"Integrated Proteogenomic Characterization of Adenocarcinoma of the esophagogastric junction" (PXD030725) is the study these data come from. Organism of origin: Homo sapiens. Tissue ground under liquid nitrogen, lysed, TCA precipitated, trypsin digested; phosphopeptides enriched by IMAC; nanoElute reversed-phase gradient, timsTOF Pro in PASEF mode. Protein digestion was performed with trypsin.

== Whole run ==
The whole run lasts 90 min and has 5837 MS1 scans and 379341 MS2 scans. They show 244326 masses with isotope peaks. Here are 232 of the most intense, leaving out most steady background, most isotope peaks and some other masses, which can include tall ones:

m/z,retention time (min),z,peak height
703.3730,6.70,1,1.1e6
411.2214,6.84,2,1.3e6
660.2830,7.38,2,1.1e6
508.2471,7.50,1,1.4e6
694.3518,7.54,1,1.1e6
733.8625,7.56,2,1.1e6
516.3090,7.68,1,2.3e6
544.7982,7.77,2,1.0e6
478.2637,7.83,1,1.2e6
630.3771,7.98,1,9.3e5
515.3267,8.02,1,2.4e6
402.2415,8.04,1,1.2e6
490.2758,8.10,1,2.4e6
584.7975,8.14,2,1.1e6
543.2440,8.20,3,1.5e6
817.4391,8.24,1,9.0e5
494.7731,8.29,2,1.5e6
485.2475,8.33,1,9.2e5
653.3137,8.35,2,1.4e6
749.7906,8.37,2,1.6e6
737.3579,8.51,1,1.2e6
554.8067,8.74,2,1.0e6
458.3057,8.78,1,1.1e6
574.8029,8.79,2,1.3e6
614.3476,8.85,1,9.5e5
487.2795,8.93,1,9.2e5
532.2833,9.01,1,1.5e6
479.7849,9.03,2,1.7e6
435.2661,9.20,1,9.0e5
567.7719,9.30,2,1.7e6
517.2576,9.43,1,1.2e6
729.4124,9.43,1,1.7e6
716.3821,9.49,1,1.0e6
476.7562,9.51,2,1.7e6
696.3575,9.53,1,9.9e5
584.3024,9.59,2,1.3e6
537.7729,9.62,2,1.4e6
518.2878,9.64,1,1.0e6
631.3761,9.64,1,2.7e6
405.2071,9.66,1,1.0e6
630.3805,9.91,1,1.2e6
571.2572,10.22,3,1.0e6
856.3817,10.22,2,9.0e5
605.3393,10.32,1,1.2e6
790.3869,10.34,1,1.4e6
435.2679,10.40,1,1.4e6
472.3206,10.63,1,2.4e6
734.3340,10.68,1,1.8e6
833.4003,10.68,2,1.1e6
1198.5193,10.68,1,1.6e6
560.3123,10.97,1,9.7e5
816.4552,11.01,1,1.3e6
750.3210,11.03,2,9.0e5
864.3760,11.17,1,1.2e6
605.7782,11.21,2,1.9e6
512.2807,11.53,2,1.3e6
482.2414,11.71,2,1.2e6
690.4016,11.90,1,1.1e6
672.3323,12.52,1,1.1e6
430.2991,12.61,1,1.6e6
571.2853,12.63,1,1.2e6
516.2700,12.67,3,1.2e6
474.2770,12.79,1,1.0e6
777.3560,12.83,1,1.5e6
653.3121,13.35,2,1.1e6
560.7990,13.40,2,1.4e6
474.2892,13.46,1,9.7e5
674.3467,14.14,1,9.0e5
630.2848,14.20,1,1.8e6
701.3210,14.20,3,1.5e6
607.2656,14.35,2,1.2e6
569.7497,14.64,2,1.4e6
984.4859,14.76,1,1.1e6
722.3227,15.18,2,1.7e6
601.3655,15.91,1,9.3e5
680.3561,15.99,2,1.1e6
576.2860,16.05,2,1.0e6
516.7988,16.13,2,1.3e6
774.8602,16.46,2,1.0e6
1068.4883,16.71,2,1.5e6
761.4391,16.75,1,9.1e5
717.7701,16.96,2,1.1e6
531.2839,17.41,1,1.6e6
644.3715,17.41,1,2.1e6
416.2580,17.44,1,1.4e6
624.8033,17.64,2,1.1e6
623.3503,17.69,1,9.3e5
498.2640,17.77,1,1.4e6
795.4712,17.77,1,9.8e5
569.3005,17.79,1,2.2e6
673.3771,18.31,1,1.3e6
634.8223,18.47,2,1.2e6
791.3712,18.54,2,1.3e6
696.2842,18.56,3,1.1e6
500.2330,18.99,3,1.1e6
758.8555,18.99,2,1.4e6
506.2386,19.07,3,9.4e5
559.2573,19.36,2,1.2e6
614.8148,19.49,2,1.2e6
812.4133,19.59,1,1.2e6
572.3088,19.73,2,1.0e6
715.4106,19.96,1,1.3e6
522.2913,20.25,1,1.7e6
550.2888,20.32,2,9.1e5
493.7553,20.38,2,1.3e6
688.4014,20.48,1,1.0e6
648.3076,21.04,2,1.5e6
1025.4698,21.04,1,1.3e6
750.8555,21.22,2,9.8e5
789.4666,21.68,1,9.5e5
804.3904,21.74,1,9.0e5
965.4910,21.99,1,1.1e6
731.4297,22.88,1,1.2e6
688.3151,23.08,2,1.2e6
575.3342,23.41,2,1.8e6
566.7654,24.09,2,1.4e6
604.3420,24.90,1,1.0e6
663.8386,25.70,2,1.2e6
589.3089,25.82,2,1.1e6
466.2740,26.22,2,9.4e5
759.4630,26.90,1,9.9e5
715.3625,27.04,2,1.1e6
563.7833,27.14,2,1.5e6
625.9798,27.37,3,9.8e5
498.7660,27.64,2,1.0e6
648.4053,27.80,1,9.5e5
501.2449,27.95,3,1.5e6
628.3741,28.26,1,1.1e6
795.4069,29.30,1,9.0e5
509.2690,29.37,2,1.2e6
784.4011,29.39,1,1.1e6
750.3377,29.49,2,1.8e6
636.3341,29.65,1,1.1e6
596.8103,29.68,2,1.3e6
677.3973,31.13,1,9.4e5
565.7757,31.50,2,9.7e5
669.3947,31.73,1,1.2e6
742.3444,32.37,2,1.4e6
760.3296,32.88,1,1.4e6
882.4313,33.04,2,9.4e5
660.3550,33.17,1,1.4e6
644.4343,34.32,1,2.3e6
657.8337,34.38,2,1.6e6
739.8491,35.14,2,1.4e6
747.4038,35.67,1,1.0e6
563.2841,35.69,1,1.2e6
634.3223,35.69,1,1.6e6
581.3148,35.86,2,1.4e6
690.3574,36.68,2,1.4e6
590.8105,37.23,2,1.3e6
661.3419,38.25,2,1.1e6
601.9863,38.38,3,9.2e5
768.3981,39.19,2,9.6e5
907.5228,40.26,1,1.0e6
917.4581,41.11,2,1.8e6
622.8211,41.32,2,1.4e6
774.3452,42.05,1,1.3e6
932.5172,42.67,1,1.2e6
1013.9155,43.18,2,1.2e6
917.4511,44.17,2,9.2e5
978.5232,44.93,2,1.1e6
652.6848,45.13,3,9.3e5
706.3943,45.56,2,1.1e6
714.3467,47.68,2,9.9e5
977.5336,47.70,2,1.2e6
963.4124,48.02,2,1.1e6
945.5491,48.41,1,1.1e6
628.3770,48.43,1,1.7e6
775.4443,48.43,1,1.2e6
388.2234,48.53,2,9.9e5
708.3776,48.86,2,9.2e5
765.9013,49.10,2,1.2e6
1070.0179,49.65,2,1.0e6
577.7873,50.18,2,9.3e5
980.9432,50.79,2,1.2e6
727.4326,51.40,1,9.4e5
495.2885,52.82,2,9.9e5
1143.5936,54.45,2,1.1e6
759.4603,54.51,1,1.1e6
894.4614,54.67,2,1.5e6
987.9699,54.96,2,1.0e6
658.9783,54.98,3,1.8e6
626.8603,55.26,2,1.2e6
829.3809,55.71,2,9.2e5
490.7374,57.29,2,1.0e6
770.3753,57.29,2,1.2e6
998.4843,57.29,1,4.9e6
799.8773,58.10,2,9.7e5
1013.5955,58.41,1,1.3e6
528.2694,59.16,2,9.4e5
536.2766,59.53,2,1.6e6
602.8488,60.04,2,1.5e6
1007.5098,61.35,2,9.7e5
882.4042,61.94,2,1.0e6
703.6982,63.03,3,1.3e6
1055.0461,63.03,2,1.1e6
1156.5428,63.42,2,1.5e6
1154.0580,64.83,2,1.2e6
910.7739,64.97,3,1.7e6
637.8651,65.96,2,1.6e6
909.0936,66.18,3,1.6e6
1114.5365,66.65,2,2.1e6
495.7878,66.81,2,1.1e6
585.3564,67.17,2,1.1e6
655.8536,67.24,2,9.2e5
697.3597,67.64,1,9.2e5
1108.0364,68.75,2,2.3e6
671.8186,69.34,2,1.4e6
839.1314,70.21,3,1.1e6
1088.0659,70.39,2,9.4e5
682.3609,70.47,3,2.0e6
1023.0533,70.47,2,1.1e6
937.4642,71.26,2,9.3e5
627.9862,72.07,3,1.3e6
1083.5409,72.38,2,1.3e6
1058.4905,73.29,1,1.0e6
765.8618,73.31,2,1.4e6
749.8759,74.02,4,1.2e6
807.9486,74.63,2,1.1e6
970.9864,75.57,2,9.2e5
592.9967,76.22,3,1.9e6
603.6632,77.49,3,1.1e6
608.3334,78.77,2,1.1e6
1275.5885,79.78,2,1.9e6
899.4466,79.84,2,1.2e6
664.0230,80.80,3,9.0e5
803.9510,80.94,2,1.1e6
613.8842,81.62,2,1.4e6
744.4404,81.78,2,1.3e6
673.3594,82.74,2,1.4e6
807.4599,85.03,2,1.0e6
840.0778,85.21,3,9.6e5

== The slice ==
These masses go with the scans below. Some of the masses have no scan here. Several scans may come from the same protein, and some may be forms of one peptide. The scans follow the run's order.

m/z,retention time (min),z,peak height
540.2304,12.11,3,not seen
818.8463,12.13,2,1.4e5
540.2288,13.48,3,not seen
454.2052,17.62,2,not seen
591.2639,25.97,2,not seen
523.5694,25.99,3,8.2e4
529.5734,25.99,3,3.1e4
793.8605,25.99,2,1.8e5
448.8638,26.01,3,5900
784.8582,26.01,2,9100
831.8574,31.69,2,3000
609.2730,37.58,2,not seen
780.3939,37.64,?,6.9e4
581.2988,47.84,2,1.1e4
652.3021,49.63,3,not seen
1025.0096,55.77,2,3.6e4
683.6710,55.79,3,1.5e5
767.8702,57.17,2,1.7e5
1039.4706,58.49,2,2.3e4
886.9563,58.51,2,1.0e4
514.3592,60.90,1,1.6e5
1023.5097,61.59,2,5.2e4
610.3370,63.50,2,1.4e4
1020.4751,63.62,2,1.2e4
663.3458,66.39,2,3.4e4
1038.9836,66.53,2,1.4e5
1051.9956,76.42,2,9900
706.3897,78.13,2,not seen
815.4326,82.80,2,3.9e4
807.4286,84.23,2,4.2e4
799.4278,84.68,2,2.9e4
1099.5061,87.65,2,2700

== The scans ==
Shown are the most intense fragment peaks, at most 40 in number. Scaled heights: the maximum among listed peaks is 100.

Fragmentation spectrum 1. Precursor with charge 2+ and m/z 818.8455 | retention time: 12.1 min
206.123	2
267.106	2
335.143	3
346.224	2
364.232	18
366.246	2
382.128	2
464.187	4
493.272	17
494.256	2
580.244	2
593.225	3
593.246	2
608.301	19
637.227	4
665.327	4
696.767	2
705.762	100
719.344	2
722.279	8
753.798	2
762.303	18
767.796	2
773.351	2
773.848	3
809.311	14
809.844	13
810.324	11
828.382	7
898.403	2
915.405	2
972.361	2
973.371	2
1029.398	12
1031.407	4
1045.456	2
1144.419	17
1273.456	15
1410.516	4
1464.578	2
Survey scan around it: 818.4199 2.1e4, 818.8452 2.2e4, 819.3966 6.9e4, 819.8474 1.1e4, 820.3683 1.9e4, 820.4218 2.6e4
Explained peaks: [(267.11, "internal-HE"), (335.14, "y2"), (346.22, "b3-H2O"), (364.23, "b3"), (464.19, "y3"), (493.27, "b4"), (593.23, "y4"), (608.30, "b5"), (637.23, "y10++"), (665.33, "b6"), (696.77, "y11-H2O++"), (705.76, "y11++"), (722.28, "y5"), (753.80, "y12-NH3++"), (762.30, "y12++"), (809.31, "y6"), (809.84, "prec-H2O++"), (810.32, "prec-NH3++"), (828.38, "b7"), (915.41, "b8"), (972.36, "y7"), (973.37, "y7 isotope"), (1029.40, "y8"), (1144.42, "y9"), (1273.46, "y10"), (1410.52, "y11")]
Interpretation: IIHEDGYSEEEC[+57.0215]R
Reliability: very high, 99%
Runners-up: none found

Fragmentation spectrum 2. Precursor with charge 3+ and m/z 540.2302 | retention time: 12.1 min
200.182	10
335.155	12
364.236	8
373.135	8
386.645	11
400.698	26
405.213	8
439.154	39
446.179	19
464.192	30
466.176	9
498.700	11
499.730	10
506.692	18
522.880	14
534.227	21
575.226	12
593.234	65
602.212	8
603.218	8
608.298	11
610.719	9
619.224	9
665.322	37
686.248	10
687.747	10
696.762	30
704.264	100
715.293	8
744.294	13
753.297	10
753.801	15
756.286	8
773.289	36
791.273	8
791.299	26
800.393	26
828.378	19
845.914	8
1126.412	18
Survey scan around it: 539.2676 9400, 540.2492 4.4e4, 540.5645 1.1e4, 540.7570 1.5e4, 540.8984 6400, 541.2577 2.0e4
Compared with scan 1, this peptide measures about 18.01 Da lighter. Recurring here: scan 1's b3, b5, b6, b7, y3 and y4. Shifted by that mass, divided by the ion's charge: that scan's y5 to 704.26, y6 to 791.30, y9 to 1126.41, y11++ to 696.76, y12++ to 753.30.
Explained peaks: [(335.16, "y2"), (364.24, "b3"), (439.15, "internal-HEDG"), (446.18, "y3-H2O"), (464.19, "y3"), (534.23, "prec-H2O+++"), (575.23, "y4-H2O"), (593.23, "y4"), (608.30, "b5"), (619.22, "y10-H2O++"), (665.32, "b6"), (686.25, "y5-H2O"), (687.75, "y11-H2O++"), (696.76, "y11++"), (704.26, "y5"), (744.29, "y12-H2O++"), (753.30, "y12++"), (753.80, "y12++ isotope"), (773.29, "y6-H2O"), (791.30, "y6"), (800.39, "a7"), (828.38, "b7"), (1126.41, "y9")]
Interpretation: IIHEDGYSE[-18.0106]EEC[+57.0215]R
Reliability: high, 85%
Runners-up: none found

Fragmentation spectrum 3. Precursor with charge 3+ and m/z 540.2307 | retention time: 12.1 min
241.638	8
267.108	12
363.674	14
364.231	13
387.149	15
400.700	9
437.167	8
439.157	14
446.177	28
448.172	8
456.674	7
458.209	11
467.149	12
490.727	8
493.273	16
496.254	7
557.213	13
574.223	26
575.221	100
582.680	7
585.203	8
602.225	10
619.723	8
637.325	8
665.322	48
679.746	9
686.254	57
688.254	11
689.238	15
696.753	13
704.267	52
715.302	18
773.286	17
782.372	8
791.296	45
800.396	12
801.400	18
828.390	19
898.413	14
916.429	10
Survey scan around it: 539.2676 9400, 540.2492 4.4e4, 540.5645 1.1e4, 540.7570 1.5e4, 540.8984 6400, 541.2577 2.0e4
The same precursor as scan 2 and at about the same time. A modification may sit on another residue here, which would move the fragments between the two sites. Shared peaks include scan 2's b3, b6, b7, y5, y6 and y11++.
Explained peaks: [(267.11, "internal-HE"), (364.23, "b3"), (387.15, "y6-H2O++"), (437.17, "internal-GYSE"), (439.16, "internal-HEDG"), (446.18, "y3"), (458.21, "b8++"), (493.27, "b4"), (557.21, "y4-H2O"), (575.22, "y4"), (619.72, "y10-NH3++"), (637.33, "a6"), (665.32, "b6"), (686.25, "y5-H2O"), (688.25, "y11-NH3++"), (696.75, "y11++"), (704.27, "y5"), (773.29, "y6-H2O"), (791.30, "y6"), (828.39, "b7")]
Interpretation: IIHEDGYSEEE[-18.0106]C[+57.0215]R
Reliability: moderate, 70%
Runners-up: IIHEDGYSEE[-18.0106]EC[+57.0215]R (very low, 15%)
Too few site-determining ions to place the modification firmly.

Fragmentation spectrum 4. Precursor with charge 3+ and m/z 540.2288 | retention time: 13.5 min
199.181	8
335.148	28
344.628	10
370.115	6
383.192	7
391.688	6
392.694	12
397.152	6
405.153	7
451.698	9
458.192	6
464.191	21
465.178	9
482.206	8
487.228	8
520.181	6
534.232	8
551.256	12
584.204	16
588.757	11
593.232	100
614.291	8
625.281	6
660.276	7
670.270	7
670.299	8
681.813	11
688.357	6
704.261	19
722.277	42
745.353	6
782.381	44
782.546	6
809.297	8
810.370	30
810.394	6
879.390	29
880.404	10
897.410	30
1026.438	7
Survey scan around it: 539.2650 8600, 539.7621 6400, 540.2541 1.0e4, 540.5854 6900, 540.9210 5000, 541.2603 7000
Explained peaks: [(199.18, "a2"), (335.15, "y2"), (405.15, "y6++"), (464.19, "y3"), (534.23, "prec-H2O+++"), (593.23, "y4"), (704.26, "y5-H2O"), (722.28, "y5"), (782.38, "a7"), (809.30, "y6"), (810.37, "b7"), (879.39, "b8-H2O"), (897.41, "b8"), (1026.44, "b9")]
Interpretation: IIHED[-18.0106]GYSEEEC[+57.0215]R
Reliability: very low, 25%
Runners-up: IIHE[-18.0106]DGYSEEEC[+57.0215]R (very low, 10%)
Too few site-determining ions to place the modification firmly.

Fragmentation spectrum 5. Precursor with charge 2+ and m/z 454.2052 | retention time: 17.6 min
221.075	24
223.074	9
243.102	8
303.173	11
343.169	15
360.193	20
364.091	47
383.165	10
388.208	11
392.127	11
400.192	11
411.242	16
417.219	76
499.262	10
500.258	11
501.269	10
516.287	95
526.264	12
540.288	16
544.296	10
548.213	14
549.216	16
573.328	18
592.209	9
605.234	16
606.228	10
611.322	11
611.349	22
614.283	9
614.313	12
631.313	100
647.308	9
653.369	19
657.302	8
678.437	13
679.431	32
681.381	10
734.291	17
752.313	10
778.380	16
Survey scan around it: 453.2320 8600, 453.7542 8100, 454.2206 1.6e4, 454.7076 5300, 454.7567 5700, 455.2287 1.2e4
Explained peaks: none made
Interpretation: no confident match

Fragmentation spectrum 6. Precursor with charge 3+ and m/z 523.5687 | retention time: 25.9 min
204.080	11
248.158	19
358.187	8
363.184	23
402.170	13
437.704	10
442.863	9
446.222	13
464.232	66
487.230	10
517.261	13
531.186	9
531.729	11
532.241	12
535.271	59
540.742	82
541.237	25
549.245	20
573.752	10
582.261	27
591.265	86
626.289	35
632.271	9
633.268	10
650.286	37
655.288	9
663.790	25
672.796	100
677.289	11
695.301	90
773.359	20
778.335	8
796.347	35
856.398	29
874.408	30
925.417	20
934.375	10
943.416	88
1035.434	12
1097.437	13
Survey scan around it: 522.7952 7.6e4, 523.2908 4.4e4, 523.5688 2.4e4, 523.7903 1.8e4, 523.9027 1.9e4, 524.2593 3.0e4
Explained peaks: [(248.16, "y2"), (363.18, "y3"), (437.70, "b7++"), (446.22, "y4-H2O"), (464.23, "y4"), (487.23, "internal-THFT"), (517.26, "y5-H2O"), (531.73, "y9-H2O++"), (535.27, "y5"), (540.74, "y9++"), (549.25, "internal-YTHF"), (582.26, "y10-H2O++"), (591.27, "y10++"), (626.29, "b5"), (663.79, "y11-H2O++"), (672.80, "y11++"), (677.29, "y6-H2O"), (695.30, "y6"), (773.36, "b6"), (778.34, "y7-H2O"), (796.35, "y7"), (856.40, "b7-H2O"), (874.41, "b7"), (925.42, "y8-H2O"), (943.42, "y8")]
Interpretation: [-18.0106]-EIYTHFTC[+57.0215]ATDTK
Reliability: moderate, 70%
Runners-up: none found

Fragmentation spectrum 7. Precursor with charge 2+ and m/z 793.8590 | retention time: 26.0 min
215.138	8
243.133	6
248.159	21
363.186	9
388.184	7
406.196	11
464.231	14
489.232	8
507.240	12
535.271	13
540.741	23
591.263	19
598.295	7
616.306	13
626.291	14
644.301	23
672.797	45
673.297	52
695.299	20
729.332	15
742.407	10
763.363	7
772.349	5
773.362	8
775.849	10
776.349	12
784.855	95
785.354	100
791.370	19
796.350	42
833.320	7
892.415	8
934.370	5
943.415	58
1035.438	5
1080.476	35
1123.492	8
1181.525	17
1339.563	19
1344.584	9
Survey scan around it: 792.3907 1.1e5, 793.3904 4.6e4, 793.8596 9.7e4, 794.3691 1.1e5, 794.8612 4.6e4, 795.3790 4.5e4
Explained peaks: [(215.14, "a2"), (243.13, "b2"), (248.16, "y2"), (363.19, "y3"), (388.18, "b3-H2O"), (406.20, "b3"), (464.23, "y4"), (489.23, "b4-H2O"), (507.24, "b4"), (535.27, "y5"), (540.74, "y9++"), (591.26, "y10++"), (616.31, "a5"), (626.29, "b5-H2O"), (644.30, "b5"), (672.80, "y11++"), (673.30, "y11++ isotope"), (695.30, "y6"), (729.33, "y12++"), (773.36, "b6-H2O"), (784.86, "prec-H2O++"), (785.35, "prec-H2O++ isotope"), (791.37, "b6"), (796.35, "y7"), (892.42, "b7"), (943.42, "y8"), (1080.48, "y9"), (1123.49, "b9"), (1181.53, "y10"), (1339.56, "b11"), (1344.58, "y11")]
Interpretation: EIYTHFTC[+57.0215]ATDTK
Reliability: very high, 99%
Runners-up: none found

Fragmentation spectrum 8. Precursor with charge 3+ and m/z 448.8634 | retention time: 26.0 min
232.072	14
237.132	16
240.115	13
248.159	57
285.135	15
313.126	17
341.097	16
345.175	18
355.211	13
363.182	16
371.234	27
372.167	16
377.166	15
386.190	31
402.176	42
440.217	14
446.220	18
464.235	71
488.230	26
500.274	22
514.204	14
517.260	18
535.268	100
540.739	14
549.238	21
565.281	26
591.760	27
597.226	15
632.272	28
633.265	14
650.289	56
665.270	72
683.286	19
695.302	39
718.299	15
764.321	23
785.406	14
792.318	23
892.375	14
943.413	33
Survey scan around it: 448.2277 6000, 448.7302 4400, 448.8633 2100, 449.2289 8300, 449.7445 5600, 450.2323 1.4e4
Against scan 7, this peptide measures about 242.14 Da lighter. The two peak together, so the shorter may have broken off the longer in the ion source. The peaks in common include that scan's y2, y3, y4, y5, y6, y8 and y9++. Moved by the same mass: that scan's b5 to 402.18 (b3 here), b6 to 549.24 (b4 here), b7 to 650.29 (b5 here).
Explained peaks: [(232.07, "internal-C[+57.0215]A"), (248.16, "y2"), (285.14, "internal-HF"), (345.18, "y3-H2O"), (363.18, "y3"), (402.18, "b3"), (446.22, "y4-H2O"), (464.24, "y4"), (517.26, "y5-H2O"), (535.27, "y5"), (540.74, "y9++"), (549.24, "b4"), (632.27, "b5-H2O"), (650.29, "b5"), (695.30, "y6"), (792.32, "b6-H2O"), (943.41, "y8")]
Interpretation: YTHFTC[+57.0215]ATDTK
Reliability: very high, 99%
Runners-up: none found

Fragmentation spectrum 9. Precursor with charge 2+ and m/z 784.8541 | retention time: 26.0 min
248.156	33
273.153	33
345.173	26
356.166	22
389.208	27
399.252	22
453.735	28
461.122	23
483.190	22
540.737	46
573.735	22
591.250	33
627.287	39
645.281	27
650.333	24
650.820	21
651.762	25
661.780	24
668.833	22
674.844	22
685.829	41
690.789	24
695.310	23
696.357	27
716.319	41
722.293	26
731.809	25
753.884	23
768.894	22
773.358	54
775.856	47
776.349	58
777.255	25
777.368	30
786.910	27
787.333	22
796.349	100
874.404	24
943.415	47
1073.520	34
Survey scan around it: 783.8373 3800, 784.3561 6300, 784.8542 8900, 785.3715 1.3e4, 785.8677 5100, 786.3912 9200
Explained peaks: [(248.16, "y2"), (345.17, "y3-H2O"), (540.74, "y9++"), (695.31, "y6"), (773.36, "b6"), (775.86, "prec-H2O++"), (776.35, "prec-NH3++"), (796.35, "y7"), (874.40, "b7"), (943.42, "y8")]
Interpretation: [-18.0106]-EIYTHFTC[+57.0215]ATDTK
Reliability: very low, 30%
Runners-up: none found

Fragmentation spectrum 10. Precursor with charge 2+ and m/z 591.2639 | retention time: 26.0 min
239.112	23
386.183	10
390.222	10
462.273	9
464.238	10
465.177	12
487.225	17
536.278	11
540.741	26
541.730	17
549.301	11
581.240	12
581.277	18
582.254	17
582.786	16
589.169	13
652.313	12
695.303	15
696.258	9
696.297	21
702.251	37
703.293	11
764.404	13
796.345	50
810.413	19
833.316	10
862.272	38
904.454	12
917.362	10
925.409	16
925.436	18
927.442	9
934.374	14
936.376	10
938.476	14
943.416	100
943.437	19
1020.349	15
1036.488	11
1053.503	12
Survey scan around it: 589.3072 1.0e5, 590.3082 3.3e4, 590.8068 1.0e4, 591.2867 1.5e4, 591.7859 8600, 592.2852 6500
Relative to scan 8, the neutral mass is about 163.06 Da lighter. Shared peaks include that scan's y4, y6, y8 and y9++. Moved by the same mass: scan 8's b4 to 386.18 (b3 here), b5 to 487.23 (b4 here).
Explained peaks: [(239.11, "b2"), (386.18, "b3"), (464.24, "y4"), (487.23, "b4"), (540.74, "y9++"), (582.25, "prec-H2O++"), (695.30, "y6"), (796.35, "y7"), (925.41, "y8-H2O"), (934.37, "b8"), (943.42, "y8")]
Interpretation: THFTC[+57.0215]ATDTK
Reliability: very high, 99%
Runners-up: none found

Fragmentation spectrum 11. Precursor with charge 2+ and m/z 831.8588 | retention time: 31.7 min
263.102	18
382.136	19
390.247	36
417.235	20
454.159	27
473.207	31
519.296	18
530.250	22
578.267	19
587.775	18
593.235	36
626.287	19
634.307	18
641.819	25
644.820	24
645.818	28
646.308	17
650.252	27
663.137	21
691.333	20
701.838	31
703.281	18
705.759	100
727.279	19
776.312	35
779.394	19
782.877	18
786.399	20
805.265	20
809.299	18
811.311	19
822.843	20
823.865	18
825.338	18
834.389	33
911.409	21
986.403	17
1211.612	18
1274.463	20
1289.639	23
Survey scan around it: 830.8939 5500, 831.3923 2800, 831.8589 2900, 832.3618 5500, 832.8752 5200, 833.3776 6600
Compared with scan 1, this peptide measures about 26.03 Da heavier. The peaks in common include scan 1's y4, y6 and y11++. Shifted by that mass: that scan's b4 to 519.30.
Explained peaks: [(390.25, "b3"), (519.30, "b4"), (593.24, "y4"), (634.31, "b5"), (691.33, "b6"), (705.76, "y11++"), (809.30, "y6"), (822.84, "prec-H2O++")]
Interpretation: [+26.0157]-IIHEDGYSEEEC[+57.0215]R
Reliability: high, 85%
Runners-up: none found

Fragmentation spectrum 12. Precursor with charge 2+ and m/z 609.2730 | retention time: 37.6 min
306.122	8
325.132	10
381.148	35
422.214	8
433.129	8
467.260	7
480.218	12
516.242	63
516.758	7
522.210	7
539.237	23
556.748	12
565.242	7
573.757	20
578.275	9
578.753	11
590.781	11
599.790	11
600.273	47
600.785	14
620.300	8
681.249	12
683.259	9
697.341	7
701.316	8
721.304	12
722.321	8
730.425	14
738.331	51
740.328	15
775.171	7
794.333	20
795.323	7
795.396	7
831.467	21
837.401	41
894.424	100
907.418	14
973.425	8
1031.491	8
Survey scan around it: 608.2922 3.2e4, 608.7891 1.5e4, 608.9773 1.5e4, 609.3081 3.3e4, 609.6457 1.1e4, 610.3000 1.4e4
Explained peaks: [(306.12, "b3-H2O"), (381.15, "b4"), (422.21, "internal-HGVQ"), (480.22, "b5"), (516.24, "y9++"), (522.21, "y4-NH3"), (539.24, "y4"), (565.24, "y10-NH3++"), (573.76, "y10++"), (600.27, "prec-H2O++"), (721.30, "y6-NH3"), (738.33, "y6"), (837.40, "y7"), (894.42, "y8"), (1031.49, "y9")]
Interpretation: ADHGVQAC[+57.0215]FGR
Reliability: very high, 99%
Runners-up: none found

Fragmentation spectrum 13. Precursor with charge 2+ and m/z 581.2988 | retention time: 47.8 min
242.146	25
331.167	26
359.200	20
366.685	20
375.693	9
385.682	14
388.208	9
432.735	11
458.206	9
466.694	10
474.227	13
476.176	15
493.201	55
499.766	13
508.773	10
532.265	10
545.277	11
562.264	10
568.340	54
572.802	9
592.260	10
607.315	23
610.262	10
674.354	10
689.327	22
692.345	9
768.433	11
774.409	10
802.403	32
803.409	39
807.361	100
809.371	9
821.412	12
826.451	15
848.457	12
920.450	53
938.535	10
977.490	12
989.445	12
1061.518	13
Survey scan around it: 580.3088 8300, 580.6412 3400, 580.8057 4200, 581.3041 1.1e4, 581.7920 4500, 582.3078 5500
Explained peaks: [(242.15, "b2"), (359.20, "y3"), (474.23, "y4"), (545.28, "y5"), (692.35, "y6"), (803.41, "b7"), (807.36, "y7"), (920.45, "y8")]
Interpretation: LQIDFADPSR
Reliability: very high, 99%
Runners-up: none found

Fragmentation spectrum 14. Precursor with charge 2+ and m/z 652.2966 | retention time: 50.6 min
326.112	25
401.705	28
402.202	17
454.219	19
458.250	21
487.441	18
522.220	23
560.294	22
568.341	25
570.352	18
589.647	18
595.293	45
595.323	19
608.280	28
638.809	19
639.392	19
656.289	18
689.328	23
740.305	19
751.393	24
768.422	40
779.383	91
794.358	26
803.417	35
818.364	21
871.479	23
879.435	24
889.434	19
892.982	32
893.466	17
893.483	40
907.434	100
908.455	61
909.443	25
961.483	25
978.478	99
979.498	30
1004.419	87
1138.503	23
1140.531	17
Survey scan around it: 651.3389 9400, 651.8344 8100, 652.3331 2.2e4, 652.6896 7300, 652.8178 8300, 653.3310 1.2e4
Explained peaks: [(326.11, "y2"), (454.22, "b8++"), (779.38, "b7"), (818.36, "y7"), (879.44, "a8"), (889.43, "b8-H2O"), (907.43, "b8"), (978.48, "b9"), (1004.42, "y9"), (1138.50, "b10")]
Interpretation: LWADHGVQAC[+57.0215]F
Reliability: very high, 99%
Runners-up: none found

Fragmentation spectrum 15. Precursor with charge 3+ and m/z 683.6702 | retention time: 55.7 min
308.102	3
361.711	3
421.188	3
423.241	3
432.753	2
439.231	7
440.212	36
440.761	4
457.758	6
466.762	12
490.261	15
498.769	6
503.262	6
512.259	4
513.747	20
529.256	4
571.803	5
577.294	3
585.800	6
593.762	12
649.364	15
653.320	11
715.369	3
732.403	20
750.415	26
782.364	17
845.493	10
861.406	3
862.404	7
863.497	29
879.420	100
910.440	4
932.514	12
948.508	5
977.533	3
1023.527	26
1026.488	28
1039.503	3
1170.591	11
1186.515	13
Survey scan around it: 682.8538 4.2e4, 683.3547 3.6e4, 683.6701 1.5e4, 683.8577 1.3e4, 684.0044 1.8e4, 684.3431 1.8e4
Explained peaks: [(421.19, "internal-IC[+57.0215]F"), (423.24, "b8-H2O++"), (439.23, "b4"), (440.21, "y8++"), (490.26, "y5"), (503.26, "b9-H2O++"), (513.75, "y9++"), (585.80, "b10++"), (593.76, "y10++"), (649.36, "b6"), (653.32, "y6"), (732.40, "b7-H2O"), (750.42, "b7"), (782.36, "y7"), (845.49, "b8-H2O"), (861.41, "y8-H2O"), (863.50, "b8"), (879.42, "y8"), (1023.53, "b9"), (1026.49, "y9"), (1170.59, "b10"), (1186.52, "y10")]
Interpretation: ITHSPLTIC[+57.0215]FPEYTGANK
Reliability: very high, 99%
Runners-up: none found

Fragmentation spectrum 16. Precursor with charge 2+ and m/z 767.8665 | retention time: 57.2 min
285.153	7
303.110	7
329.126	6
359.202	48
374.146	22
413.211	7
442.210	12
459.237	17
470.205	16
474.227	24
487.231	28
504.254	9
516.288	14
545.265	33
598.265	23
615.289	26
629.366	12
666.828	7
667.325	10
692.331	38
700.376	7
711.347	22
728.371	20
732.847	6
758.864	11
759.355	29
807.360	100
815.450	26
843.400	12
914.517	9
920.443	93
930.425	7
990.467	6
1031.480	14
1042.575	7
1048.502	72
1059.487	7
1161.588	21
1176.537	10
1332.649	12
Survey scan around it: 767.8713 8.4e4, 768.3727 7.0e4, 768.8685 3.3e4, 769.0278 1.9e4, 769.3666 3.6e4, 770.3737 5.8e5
Against scan 13, the neutral mass is about 373.14 Da heavier. Shared peaks include that scan's y3, y4, y5, y6, y7 and y8. Moved by the same mass: scan 13's b2 to 615.29 (b6 here), b7 to 1176.54 (b11 here).
Explained peaks: [(285.15, "internal-GNL"), (303.11, "internal-MGN"), (359.20, "y3"), (374.15, "b4"), (413.21, "internal-GNLQ"), (459.24, "a5"), (470.21, "b5-NH3"), (474.23, "y4"), (487.23, "b5"), (545.27, "y5"), (598.27, "b6-NH3"), (615.29, "b6"), (666.83, "y12++"), (667.33, "y12++ isotope"), (692.33, "y6"), (700.38, "a7"), (711.35, "b7-NH3"), (728.37, "b7"), (758.86, "prec-H2O++"), (759.36, "prec-NH3++"), (807.36, "y7"), (843.40, "b8"), (920.44, "y8"), (990.47, "b9"), (1031.48, "y9-NH3"), (1048.50, "y9"), (1161.59, "y10"), (1176.54, "b11"), (1332.65, "y12")]
Interpretation: AMGNLQIDFADPSR
Reliability: very high, 99%
Runners-up: none found

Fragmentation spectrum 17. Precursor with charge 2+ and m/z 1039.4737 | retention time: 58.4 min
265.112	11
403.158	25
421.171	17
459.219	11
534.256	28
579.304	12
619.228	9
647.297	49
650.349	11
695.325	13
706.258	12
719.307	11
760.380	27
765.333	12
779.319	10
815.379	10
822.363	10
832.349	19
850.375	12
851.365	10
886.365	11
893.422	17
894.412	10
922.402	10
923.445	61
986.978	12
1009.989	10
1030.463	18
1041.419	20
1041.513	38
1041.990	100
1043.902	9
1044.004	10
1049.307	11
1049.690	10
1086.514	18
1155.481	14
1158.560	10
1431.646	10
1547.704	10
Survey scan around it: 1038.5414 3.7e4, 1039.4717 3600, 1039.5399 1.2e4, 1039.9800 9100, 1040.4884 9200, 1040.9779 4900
Explained peaks: [(403.16, "b3-H2O"), (421.17, "b3"), (534.26, "b4"), (647.30, "y5"), (760.38, "y6"), (822.36, "a7"), (832.35, "b7-H2O"), (850.38, "b7"), (893.42, "y15++"), (923.45, "y7"), (1030.46, "prec-H2O++"), (1086.51, "y8"), (1155.48, "b10"), (1431.65, "b12")]
Interpretation: EYQLNDSAAYYLN[+0.9840]DLER
Reliability: high, 90%
Runners-up: none found

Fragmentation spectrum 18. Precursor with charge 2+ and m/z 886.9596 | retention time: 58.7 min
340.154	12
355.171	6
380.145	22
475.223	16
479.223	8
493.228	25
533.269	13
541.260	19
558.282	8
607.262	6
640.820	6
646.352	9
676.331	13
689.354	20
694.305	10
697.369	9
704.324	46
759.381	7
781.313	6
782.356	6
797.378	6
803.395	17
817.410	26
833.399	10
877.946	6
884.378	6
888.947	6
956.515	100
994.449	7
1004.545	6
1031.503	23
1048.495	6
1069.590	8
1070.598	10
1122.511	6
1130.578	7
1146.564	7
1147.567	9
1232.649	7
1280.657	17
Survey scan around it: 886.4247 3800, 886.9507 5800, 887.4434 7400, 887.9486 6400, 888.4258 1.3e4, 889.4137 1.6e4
Explained peaks: [(541.26, "b5"), (676.33, "a6"), (704.32, "b6"), (817.41, "b7"), (877.95, "prec-H2O++"), (956.52, "y8"), (1069.59, "y9"), (1232.65, "y10")]
Interpretation: [+26.0157]-IAQSDYIPTQQDVLR
Reliability: very low, 35%
Runners-up: none found

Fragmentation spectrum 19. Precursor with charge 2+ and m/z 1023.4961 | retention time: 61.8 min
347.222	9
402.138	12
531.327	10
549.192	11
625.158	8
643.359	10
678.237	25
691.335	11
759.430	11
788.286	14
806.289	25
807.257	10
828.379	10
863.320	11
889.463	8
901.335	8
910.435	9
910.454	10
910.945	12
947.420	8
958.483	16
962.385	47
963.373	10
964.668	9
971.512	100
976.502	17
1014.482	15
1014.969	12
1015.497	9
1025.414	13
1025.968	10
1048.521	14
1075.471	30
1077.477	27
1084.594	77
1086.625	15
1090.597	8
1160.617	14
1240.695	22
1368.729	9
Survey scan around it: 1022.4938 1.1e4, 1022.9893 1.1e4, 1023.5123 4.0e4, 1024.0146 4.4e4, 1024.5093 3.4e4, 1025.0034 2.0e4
Explained peaks: [(402.14, "b4-H2O"), (531.33, "y5"), (549.19, "b5"), (678.24, "b6"), (759.43, "y7"), (788.29, "b7-H2O"), (806.29, "b7"), (863.32, "b8"), (962.39, "b9"), (971.51, "y9"), (1014.48, "prec-H2O++"), (1014.97, "prec-NH3++"), (1075.47, "b10"), (1084.59, "y10"), (1240.70, "y12"), (1368.73, "y13")]
Interpretation: SC[+57.0215]TAEEQGVLPDDLSGVIR
Reliability: high, 90%
Runners-up: none found

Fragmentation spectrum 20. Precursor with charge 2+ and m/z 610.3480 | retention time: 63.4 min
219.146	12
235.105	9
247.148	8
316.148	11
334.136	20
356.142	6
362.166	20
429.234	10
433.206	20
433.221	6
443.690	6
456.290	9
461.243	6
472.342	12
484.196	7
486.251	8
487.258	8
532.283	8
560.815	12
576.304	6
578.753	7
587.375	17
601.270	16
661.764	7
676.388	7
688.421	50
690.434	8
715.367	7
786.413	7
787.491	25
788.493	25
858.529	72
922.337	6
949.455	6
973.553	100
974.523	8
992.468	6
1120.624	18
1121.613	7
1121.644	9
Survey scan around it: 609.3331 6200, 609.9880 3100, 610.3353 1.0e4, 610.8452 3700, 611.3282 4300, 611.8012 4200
Explained peaks: [(219.15, "a2"), (247.15, "b2"), (316.15, "internal-VTD"), (362.17, "b3"), (429.23, "internal-TDVI"), (433.21, "b4"), (472.34, "y4"), (532.28, "b5"), (560.82, "y10++"), (587.38, "y5"), (688.42, "y6"), (787.49, "y7"), (858.53, "y8"), (973.55, "y9"), (1120.62, "y10")]
Interpretation: VFDAVTDVIIK
Reliability: very high, 99%
Runners-up: none found

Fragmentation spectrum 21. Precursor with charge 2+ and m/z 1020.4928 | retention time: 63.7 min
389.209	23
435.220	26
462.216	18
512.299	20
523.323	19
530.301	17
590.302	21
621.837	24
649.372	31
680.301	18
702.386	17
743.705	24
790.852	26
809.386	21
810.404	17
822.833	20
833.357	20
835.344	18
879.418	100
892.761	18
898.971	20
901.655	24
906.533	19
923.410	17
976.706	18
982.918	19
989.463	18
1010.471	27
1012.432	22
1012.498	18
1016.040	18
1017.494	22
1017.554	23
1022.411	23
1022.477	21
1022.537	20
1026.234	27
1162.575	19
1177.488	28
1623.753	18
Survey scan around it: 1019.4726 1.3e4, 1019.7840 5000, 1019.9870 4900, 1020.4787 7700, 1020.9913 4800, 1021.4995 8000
Explained peaks: [(389.21, "y4"), (649.37, "b6"), (879.42, "y8"), (1177.49, "y10")]
Interpretation: ITHSPLTIC[+47.9847]FPEYTGANK
Reliability: low, 40%
Runners-up: none found

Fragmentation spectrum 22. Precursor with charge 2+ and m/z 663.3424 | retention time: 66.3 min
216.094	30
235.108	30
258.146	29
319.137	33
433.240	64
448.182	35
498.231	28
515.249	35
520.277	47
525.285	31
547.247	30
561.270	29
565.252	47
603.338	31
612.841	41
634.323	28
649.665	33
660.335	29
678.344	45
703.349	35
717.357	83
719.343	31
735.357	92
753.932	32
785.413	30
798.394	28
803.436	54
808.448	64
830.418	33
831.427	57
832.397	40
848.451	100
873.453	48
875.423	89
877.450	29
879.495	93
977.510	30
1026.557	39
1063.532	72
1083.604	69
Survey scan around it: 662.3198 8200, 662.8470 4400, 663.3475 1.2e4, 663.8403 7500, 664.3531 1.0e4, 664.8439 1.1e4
Explained peaks: [(433.24, "b4"), (520.28, "b5"), (634.32, "b6"), (717.36, "b7-H2O"), (735.36, "b7"), (831.43, "b8-NH3"), (848.45, "b8"), (875.42, "y8-H2O"), (1063.53, "b10")]
Interpretation: AVVYSNTIQSIM
Reliability: very high, 99%
Runners-up: none found

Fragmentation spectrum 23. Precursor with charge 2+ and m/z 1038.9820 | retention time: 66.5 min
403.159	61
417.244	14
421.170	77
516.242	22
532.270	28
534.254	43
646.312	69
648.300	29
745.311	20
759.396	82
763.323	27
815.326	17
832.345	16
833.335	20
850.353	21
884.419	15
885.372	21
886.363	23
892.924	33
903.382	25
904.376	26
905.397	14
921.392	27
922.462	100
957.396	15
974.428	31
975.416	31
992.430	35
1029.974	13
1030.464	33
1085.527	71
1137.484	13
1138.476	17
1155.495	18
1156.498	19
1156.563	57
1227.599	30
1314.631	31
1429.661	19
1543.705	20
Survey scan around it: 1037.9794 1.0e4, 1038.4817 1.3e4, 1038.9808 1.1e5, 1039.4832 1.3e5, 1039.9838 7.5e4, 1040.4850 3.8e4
Against scan 17, the neutral mass is about 0.98 Da lighter. Recurring here: that scan's b3, b4 and b10. Moved by the same mass, divided by the ion's charge: that scan's y5 to 646.31, y6 to 759.40, y7 to 922.46, y8 to 1085.53, y15++ to 892.92.
Explained peaks: [(403.16, "b3-H2O"), (417.24, "y3"), (421.17, "b3"), (516.24, "b4-H2O"), (532.27, "y4"), (534.25, "b4"), (646.31, "y5"), (648.30, "b5"), (745.31, "b6-H2O"), (759.40, "y6"), (763.32, "b6"), (832.35, "b7-H2O"), (833.34, "b7-NH3"), (850.35, "b7"), (884.42, "y15-NH3++"), (892.92, "y15++"), (903.38, "b8-H2O"), (904.38, "b8-NH3"), (921.39, "b8"), (922.46, "y7"), (974.43, "b9-H2O"), (975.42, "b9-NH3"), (992.43, "b9"), (1029.97, "prec-H2O++"), (1030.46, "prec-NH3++"), (1085.53, "y8"), (1137.48, "b10-H2O"), (1138.48, "b10-NH3"), (1155.50, "b10"), (1156.50, "b10 isotope"), (1156.56, "y9"), (1227.60, "y10"), (1314.63, "y11"), (1429.66, "y12"), (1543.71, "y13")]
Interpretation: EYQLNDSAAYYLNDLER
Reliability: very high, 99%
Runners-up: none found

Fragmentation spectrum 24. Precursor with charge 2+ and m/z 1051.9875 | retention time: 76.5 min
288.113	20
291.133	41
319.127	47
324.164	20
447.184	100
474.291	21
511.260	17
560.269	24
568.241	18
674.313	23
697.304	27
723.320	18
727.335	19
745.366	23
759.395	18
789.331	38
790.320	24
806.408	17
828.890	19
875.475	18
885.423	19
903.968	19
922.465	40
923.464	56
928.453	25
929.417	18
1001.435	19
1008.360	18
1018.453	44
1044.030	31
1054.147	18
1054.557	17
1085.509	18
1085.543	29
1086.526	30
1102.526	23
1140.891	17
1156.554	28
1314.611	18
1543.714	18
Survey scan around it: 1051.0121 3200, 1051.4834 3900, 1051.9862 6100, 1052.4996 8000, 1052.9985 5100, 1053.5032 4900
Against scan 23, this peptide measures about 26.01 Da heavier. The peaks in common include scan 23's y6, y7, y8, y9, y11 and y13. Shifted by that mass: scan 23's b3 to 447.18, b4 to 560.27, b5 to 674.31, b6 to 789.33, b9 to 1018.45.
Explained peaks: [(291.13, "a2"), (319.13, "b2"), (447.18, "b3"), (560.27, "b4"), (674.31, "b5"), (759.40, "y6"), (789.33, "b6"), (828.89, "y14++"), (922.47, "y7"), (1001.44, "b9-NH3"), (1018.45, "b9"), (1085.51, "y8"), (1156.55, "y9"), (1314.61, "y11"), (1543.71, "y13")]
Interpretation: [+26.0157]-EYQLNDSAAYYLNDLER
Reliability: high, 90%
Runners-up: none found

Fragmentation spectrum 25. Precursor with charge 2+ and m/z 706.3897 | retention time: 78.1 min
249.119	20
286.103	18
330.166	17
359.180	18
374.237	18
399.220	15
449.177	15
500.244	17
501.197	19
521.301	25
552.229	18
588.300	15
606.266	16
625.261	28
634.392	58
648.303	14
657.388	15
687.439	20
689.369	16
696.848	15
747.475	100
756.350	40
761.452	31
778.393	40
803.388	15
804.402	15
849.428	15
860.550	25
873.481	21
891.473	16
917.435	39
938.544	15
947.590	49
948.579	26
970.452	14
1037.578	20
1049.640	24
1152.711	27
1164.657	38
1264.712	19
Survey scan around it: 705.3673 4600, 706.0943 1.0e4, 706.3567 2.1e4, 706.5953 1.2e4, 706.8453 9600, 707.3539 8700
Explained peaks: [(249.12, "b2"), (374.24, "y3"), (521.30, "y4"), (552.23, "b5"), (634.39, "y5"), (747.48, "y6"), (778.39, "b7"), (860.55, "y7"), (873.48, "b8-H2O"), (891.47, "b8"), (947.59, "y8"), (1264.71, "y11")]
Interpretation: FTDTSIILFLNK
Reliability: very high, 99%
Runners-up: none found

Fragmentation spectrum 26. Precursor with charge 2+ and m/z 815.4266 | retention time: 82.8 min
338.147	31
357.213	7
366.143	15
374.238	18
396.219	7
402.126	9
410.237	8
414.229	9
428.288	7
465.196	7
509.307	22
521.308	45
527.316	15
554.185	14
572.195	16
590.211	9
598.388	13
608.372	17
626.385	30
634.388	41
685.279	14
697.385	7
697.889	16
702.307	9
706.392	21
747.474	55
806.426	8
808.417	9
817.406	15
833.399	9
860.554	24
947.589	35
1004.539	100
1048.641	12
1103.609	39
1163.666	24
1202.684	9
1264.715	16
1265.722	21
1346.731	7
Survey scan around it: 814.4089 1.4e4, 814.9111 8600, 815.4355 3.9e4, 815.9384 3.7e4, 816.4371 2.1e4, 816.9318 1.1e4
Compared with scan 25, the neutral mass is about 218.07 Da heavier. Shared peaks include scan 25's y3, y4, y5, y6, y7, y8 and y11.
Explained peaks: [(338.15, "a2"), (357.21, "y3-NH3"), (366.14, "b2"), (374.24, "y3"), (465.20, "internal-FTDT"), (521.31, "y4"), (634.39, "y5"), (697.39, "y12-H2O++"), (697.89, "y12-NH3++"), (706.39, "y12++"), (747.47, "y6"), (806.43, "prec-H2O++"), (860.55, "y7"), (947.59, "y8"), (1048.64, "y9"), (1163.67, "y10"), (1264.72, "y11"), (1265.72, "y11 isotope")]
Interpretation: W[+31.9898]FTDTSIILFLNK
Reliability: high, 90%
Runners-up: none found

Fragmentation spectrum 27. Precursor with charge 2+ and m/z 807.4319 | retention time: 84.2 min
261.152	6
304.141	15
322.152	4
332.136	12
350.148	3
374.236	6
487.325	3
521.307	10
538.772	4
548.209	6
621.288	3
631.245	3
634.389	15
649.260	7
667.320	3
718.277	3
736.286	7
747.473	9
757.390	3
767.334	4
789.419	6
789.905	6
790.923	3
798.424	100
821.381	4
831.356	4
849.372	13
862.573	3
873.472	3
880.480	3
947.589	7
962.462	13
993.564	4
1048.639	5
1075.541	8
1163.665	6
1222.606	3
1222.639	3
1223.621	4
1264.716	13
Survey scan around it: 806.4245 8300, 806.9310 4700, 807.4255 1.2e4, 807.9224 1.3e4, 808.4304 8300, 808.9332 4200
Against scan 26, this peptide measures about 15.99 Da lighter. Shared peaks include scan 26's y3, y4, y5, y6, y8, y9, y10 and y11. Shifted by that mass: scan 26's b2 to 350.15.
Explained peaks: [(261.15, "y2"), (322.15, "a2"), (332.14, "b2-H2O"), (350.15, "b2"), (374.24, "y3"), (487.33, "internal-IILF"), (521.31, "y4"), (548.21, "b4-H2O"), (634.39, "y5"), (649.26, "b5-H2O"), (736.29, "b6-H2O"), (747.47, "y6"), (798.42, "prec-H2O++"), (849.37, "b7-H2O"), (947.59, "y8"), (962.46, "b8-H2O"), (1048.64, "y9"), (1075.54, "b9-H2O"), (1163.67, "y10"), (1222.61, "b10-H2O"), (1264.72, "y11")]
Interpretation: W[+15.9949]FTDTSIILFLNK
Reliability: moderate, 75%
Runners-up: none found

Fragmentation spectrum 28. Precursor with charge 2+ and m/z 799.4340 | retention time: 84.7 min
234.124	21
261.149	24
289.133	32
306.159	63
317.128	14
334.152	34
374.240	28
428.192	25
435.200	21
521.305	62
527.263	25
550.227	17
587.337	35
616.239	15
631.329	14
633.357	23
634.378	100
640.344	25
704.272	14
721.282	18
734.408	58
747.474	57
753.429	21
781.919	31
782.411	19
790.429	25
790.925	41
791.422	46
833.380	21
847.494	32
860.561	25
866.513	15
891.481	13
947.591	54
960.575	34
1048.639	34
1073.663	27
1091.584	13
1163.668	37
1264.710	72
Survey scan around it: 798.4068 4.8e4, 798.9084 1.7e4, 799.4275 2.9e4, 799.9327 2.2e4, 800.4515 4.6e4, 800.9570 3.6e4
Against scan 26, the neutral mass is about 31.99 Da lighter. Shared peaks include scan 26's y3, y4, y6, y7, y8, y9, y10 and y11. Moved by the same mass: scan 26's b2 to 334.15.
Explained peaks: [(306.16, "a2"), (334.15, "b2"), (374.24, "y3"), (435.20, "b3"), (521.31, "y4"), (550.23, "b4"), (747.47, "y6"), (790.43, "prec-H2O++"), (790.93, "prec-NH3++"), (791.42, "prec-NH3++ isotope"), (833.38, "b7-H2O"), (860.56, "y7"), (947.59, "y8"), (1048.64, "y9"), (1163.67, "y10"), (1264.71, "y11")]
Interpretation: WFTDTSIILFLNK
Reliability: very high, 99%
Runners-up: none found

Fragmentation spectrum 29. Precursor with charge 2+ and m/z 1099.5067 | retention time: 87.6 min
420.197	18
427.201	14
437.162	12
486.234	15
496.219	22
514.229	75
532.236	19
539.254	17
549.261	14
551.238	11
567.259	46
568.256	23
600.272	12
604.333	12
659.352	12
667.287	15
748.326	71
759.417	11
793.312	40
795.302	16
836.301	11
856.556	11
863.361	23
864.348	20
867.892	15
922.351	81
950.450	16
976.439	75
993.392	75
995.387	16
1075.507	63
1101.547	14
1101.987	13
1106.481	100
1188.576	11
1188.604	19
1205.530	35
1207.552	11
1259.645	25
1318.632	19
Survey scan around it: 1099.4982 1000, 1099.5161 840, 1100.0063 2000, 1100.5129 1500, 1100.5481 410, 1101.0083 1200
Explained peaks: [(420.20, "y3"), (437.16, "internal-SAYD"), (793.31, "y6"), (922.35, "y7"), (993.39, "y8"), (1106.48, "y9"), (1205.53, "y10"), (1318.63, "y11")]
Interpretation: C[+57.0215]VALSAYDLVLAEDEEMNR
Reliability: high, 90%
Runners-up: none found

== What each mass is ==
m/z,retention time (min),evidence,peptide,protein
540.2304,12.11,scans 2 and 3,IIHEDGYSE[-18.0106]EEC[+57.0215]R,GNAI2
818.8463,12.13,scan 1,IIHEDGYSEEEC[+57.0215]R,GNAI2
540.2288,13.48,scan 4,IIHED[-18.0106]GYSEEEC[+57.0215]R (only a guess),"GNAI2, if the peptide is right"
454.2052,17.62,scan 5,unassigned,-
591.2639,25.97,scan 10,THFTC[+57.0215]ATDTK,GNAI2 (or a close relative)
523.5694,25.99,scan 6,[-18.0106]-EIYTHFTC[+57.0215]ATDTK (uncertain),"GNAI2 (or a close relative), if the peptide is right"
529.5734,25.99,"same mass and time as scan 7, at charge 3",EIYTHFTC[+57.0215]ATDTK,GNAI2 (or a close relative)
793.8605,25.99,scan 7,EIYTHFTC[+57.0215]ATDTK,GNAI2 (or a close relative)
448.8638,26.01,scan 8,YTHFTC[+57.0215]ATDTK,GNAI2 (or a close relative)
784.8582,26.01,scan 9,[-18.0106]-EIYTHFTC[+57.0215]ATDTK (only a guess),"GNAI2 (or a close relative), if the peptide is right"
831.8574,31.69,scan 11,[+26.0157]-IIHEDGYSEEEC[+57.0215]R,GNAI2
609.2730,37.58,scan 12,ADHGVQAC[+57.0215]FGR,GNAI2
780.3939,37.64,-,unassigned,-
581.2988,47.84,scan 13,LQIDFADPSR,GNAI2
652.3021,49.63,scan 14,LWADHGVQAC[+57.0215]F,GNAI2
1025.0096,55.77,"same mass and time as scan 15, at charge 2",ITHSPLTIC[+57.0215]FPEYTGANK,GNAI2
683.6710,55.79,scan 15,ITHSPLTIC[+57.0215]FPEYTGANK,GNAI2
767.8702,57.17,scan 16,AMGNLQIDFADPSR,GNAI2
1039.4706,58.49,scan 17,EYQLNDSAAYYLN[+0.9840]DLER,GNAI2
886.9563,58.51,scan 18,[+26.0157]-IAQSDYIPTQQDVLR (only a guess),"GNAI2, if the peptide is right"
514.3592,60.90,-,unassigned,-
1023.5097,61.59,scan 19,SC[+57.0215]TAEEQGVLPDDLSGVIR,GNAI2
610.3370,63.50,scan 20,VFDAVTDVIIK,GNAI2 (or a close relative)
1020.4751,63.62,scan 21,ITHSPLTIC[+47.9847]FPEYTGANK (only a guess),"GNAI2, if the peptide is right"
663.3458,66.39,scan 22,AVVYSNTIQSIM,GNAI2
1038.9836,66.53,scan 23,EYQLNDSAAYYLNDLER,GNAI2
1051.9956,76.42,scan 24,[+26.0157]-EYQLNDSAAYYLNDLER,GNAI2
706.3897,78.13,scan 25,FTDTSIILFLNK,GNAI2 (or a close relative)
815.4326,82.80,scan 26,W[+31.9898]FTDTSIILFLNK,GNAI2 (or a close relative)
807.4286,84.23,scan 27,W[+15.9949]FTDTSIILFLNK (uncertain),"GNAI2 (or a close relative), if the peptide is right"
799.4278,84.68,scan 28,WFTDTSIILFLNK,GNAI2 (or a close relative)
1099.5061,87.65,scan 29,C[+57.0215]VALSAYDLVLAEDEEMNR,GNAI2

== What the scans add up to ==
- Scans 1, 2, 3, 7, 8, 10, 11, 12, 13, 14, 15, 16, 17, 19, 20, 22, 23, 24, 25, 26, 28 and 29: 16 peptides of Guanine nucleotide-binding protein G(i) subunit alpha-2 (GNAI2, P04899). These scans cover residues 55-67, 71-82, 87-100, 111-129, 131-143, 146-162, 225-243, 259-271, 279-296, 319-331 and 336-346 of its 355 residues. 6 of the peptides could also come from a close relative. Scans 4, 6, 9, 18, 21 and 27 may belong here too.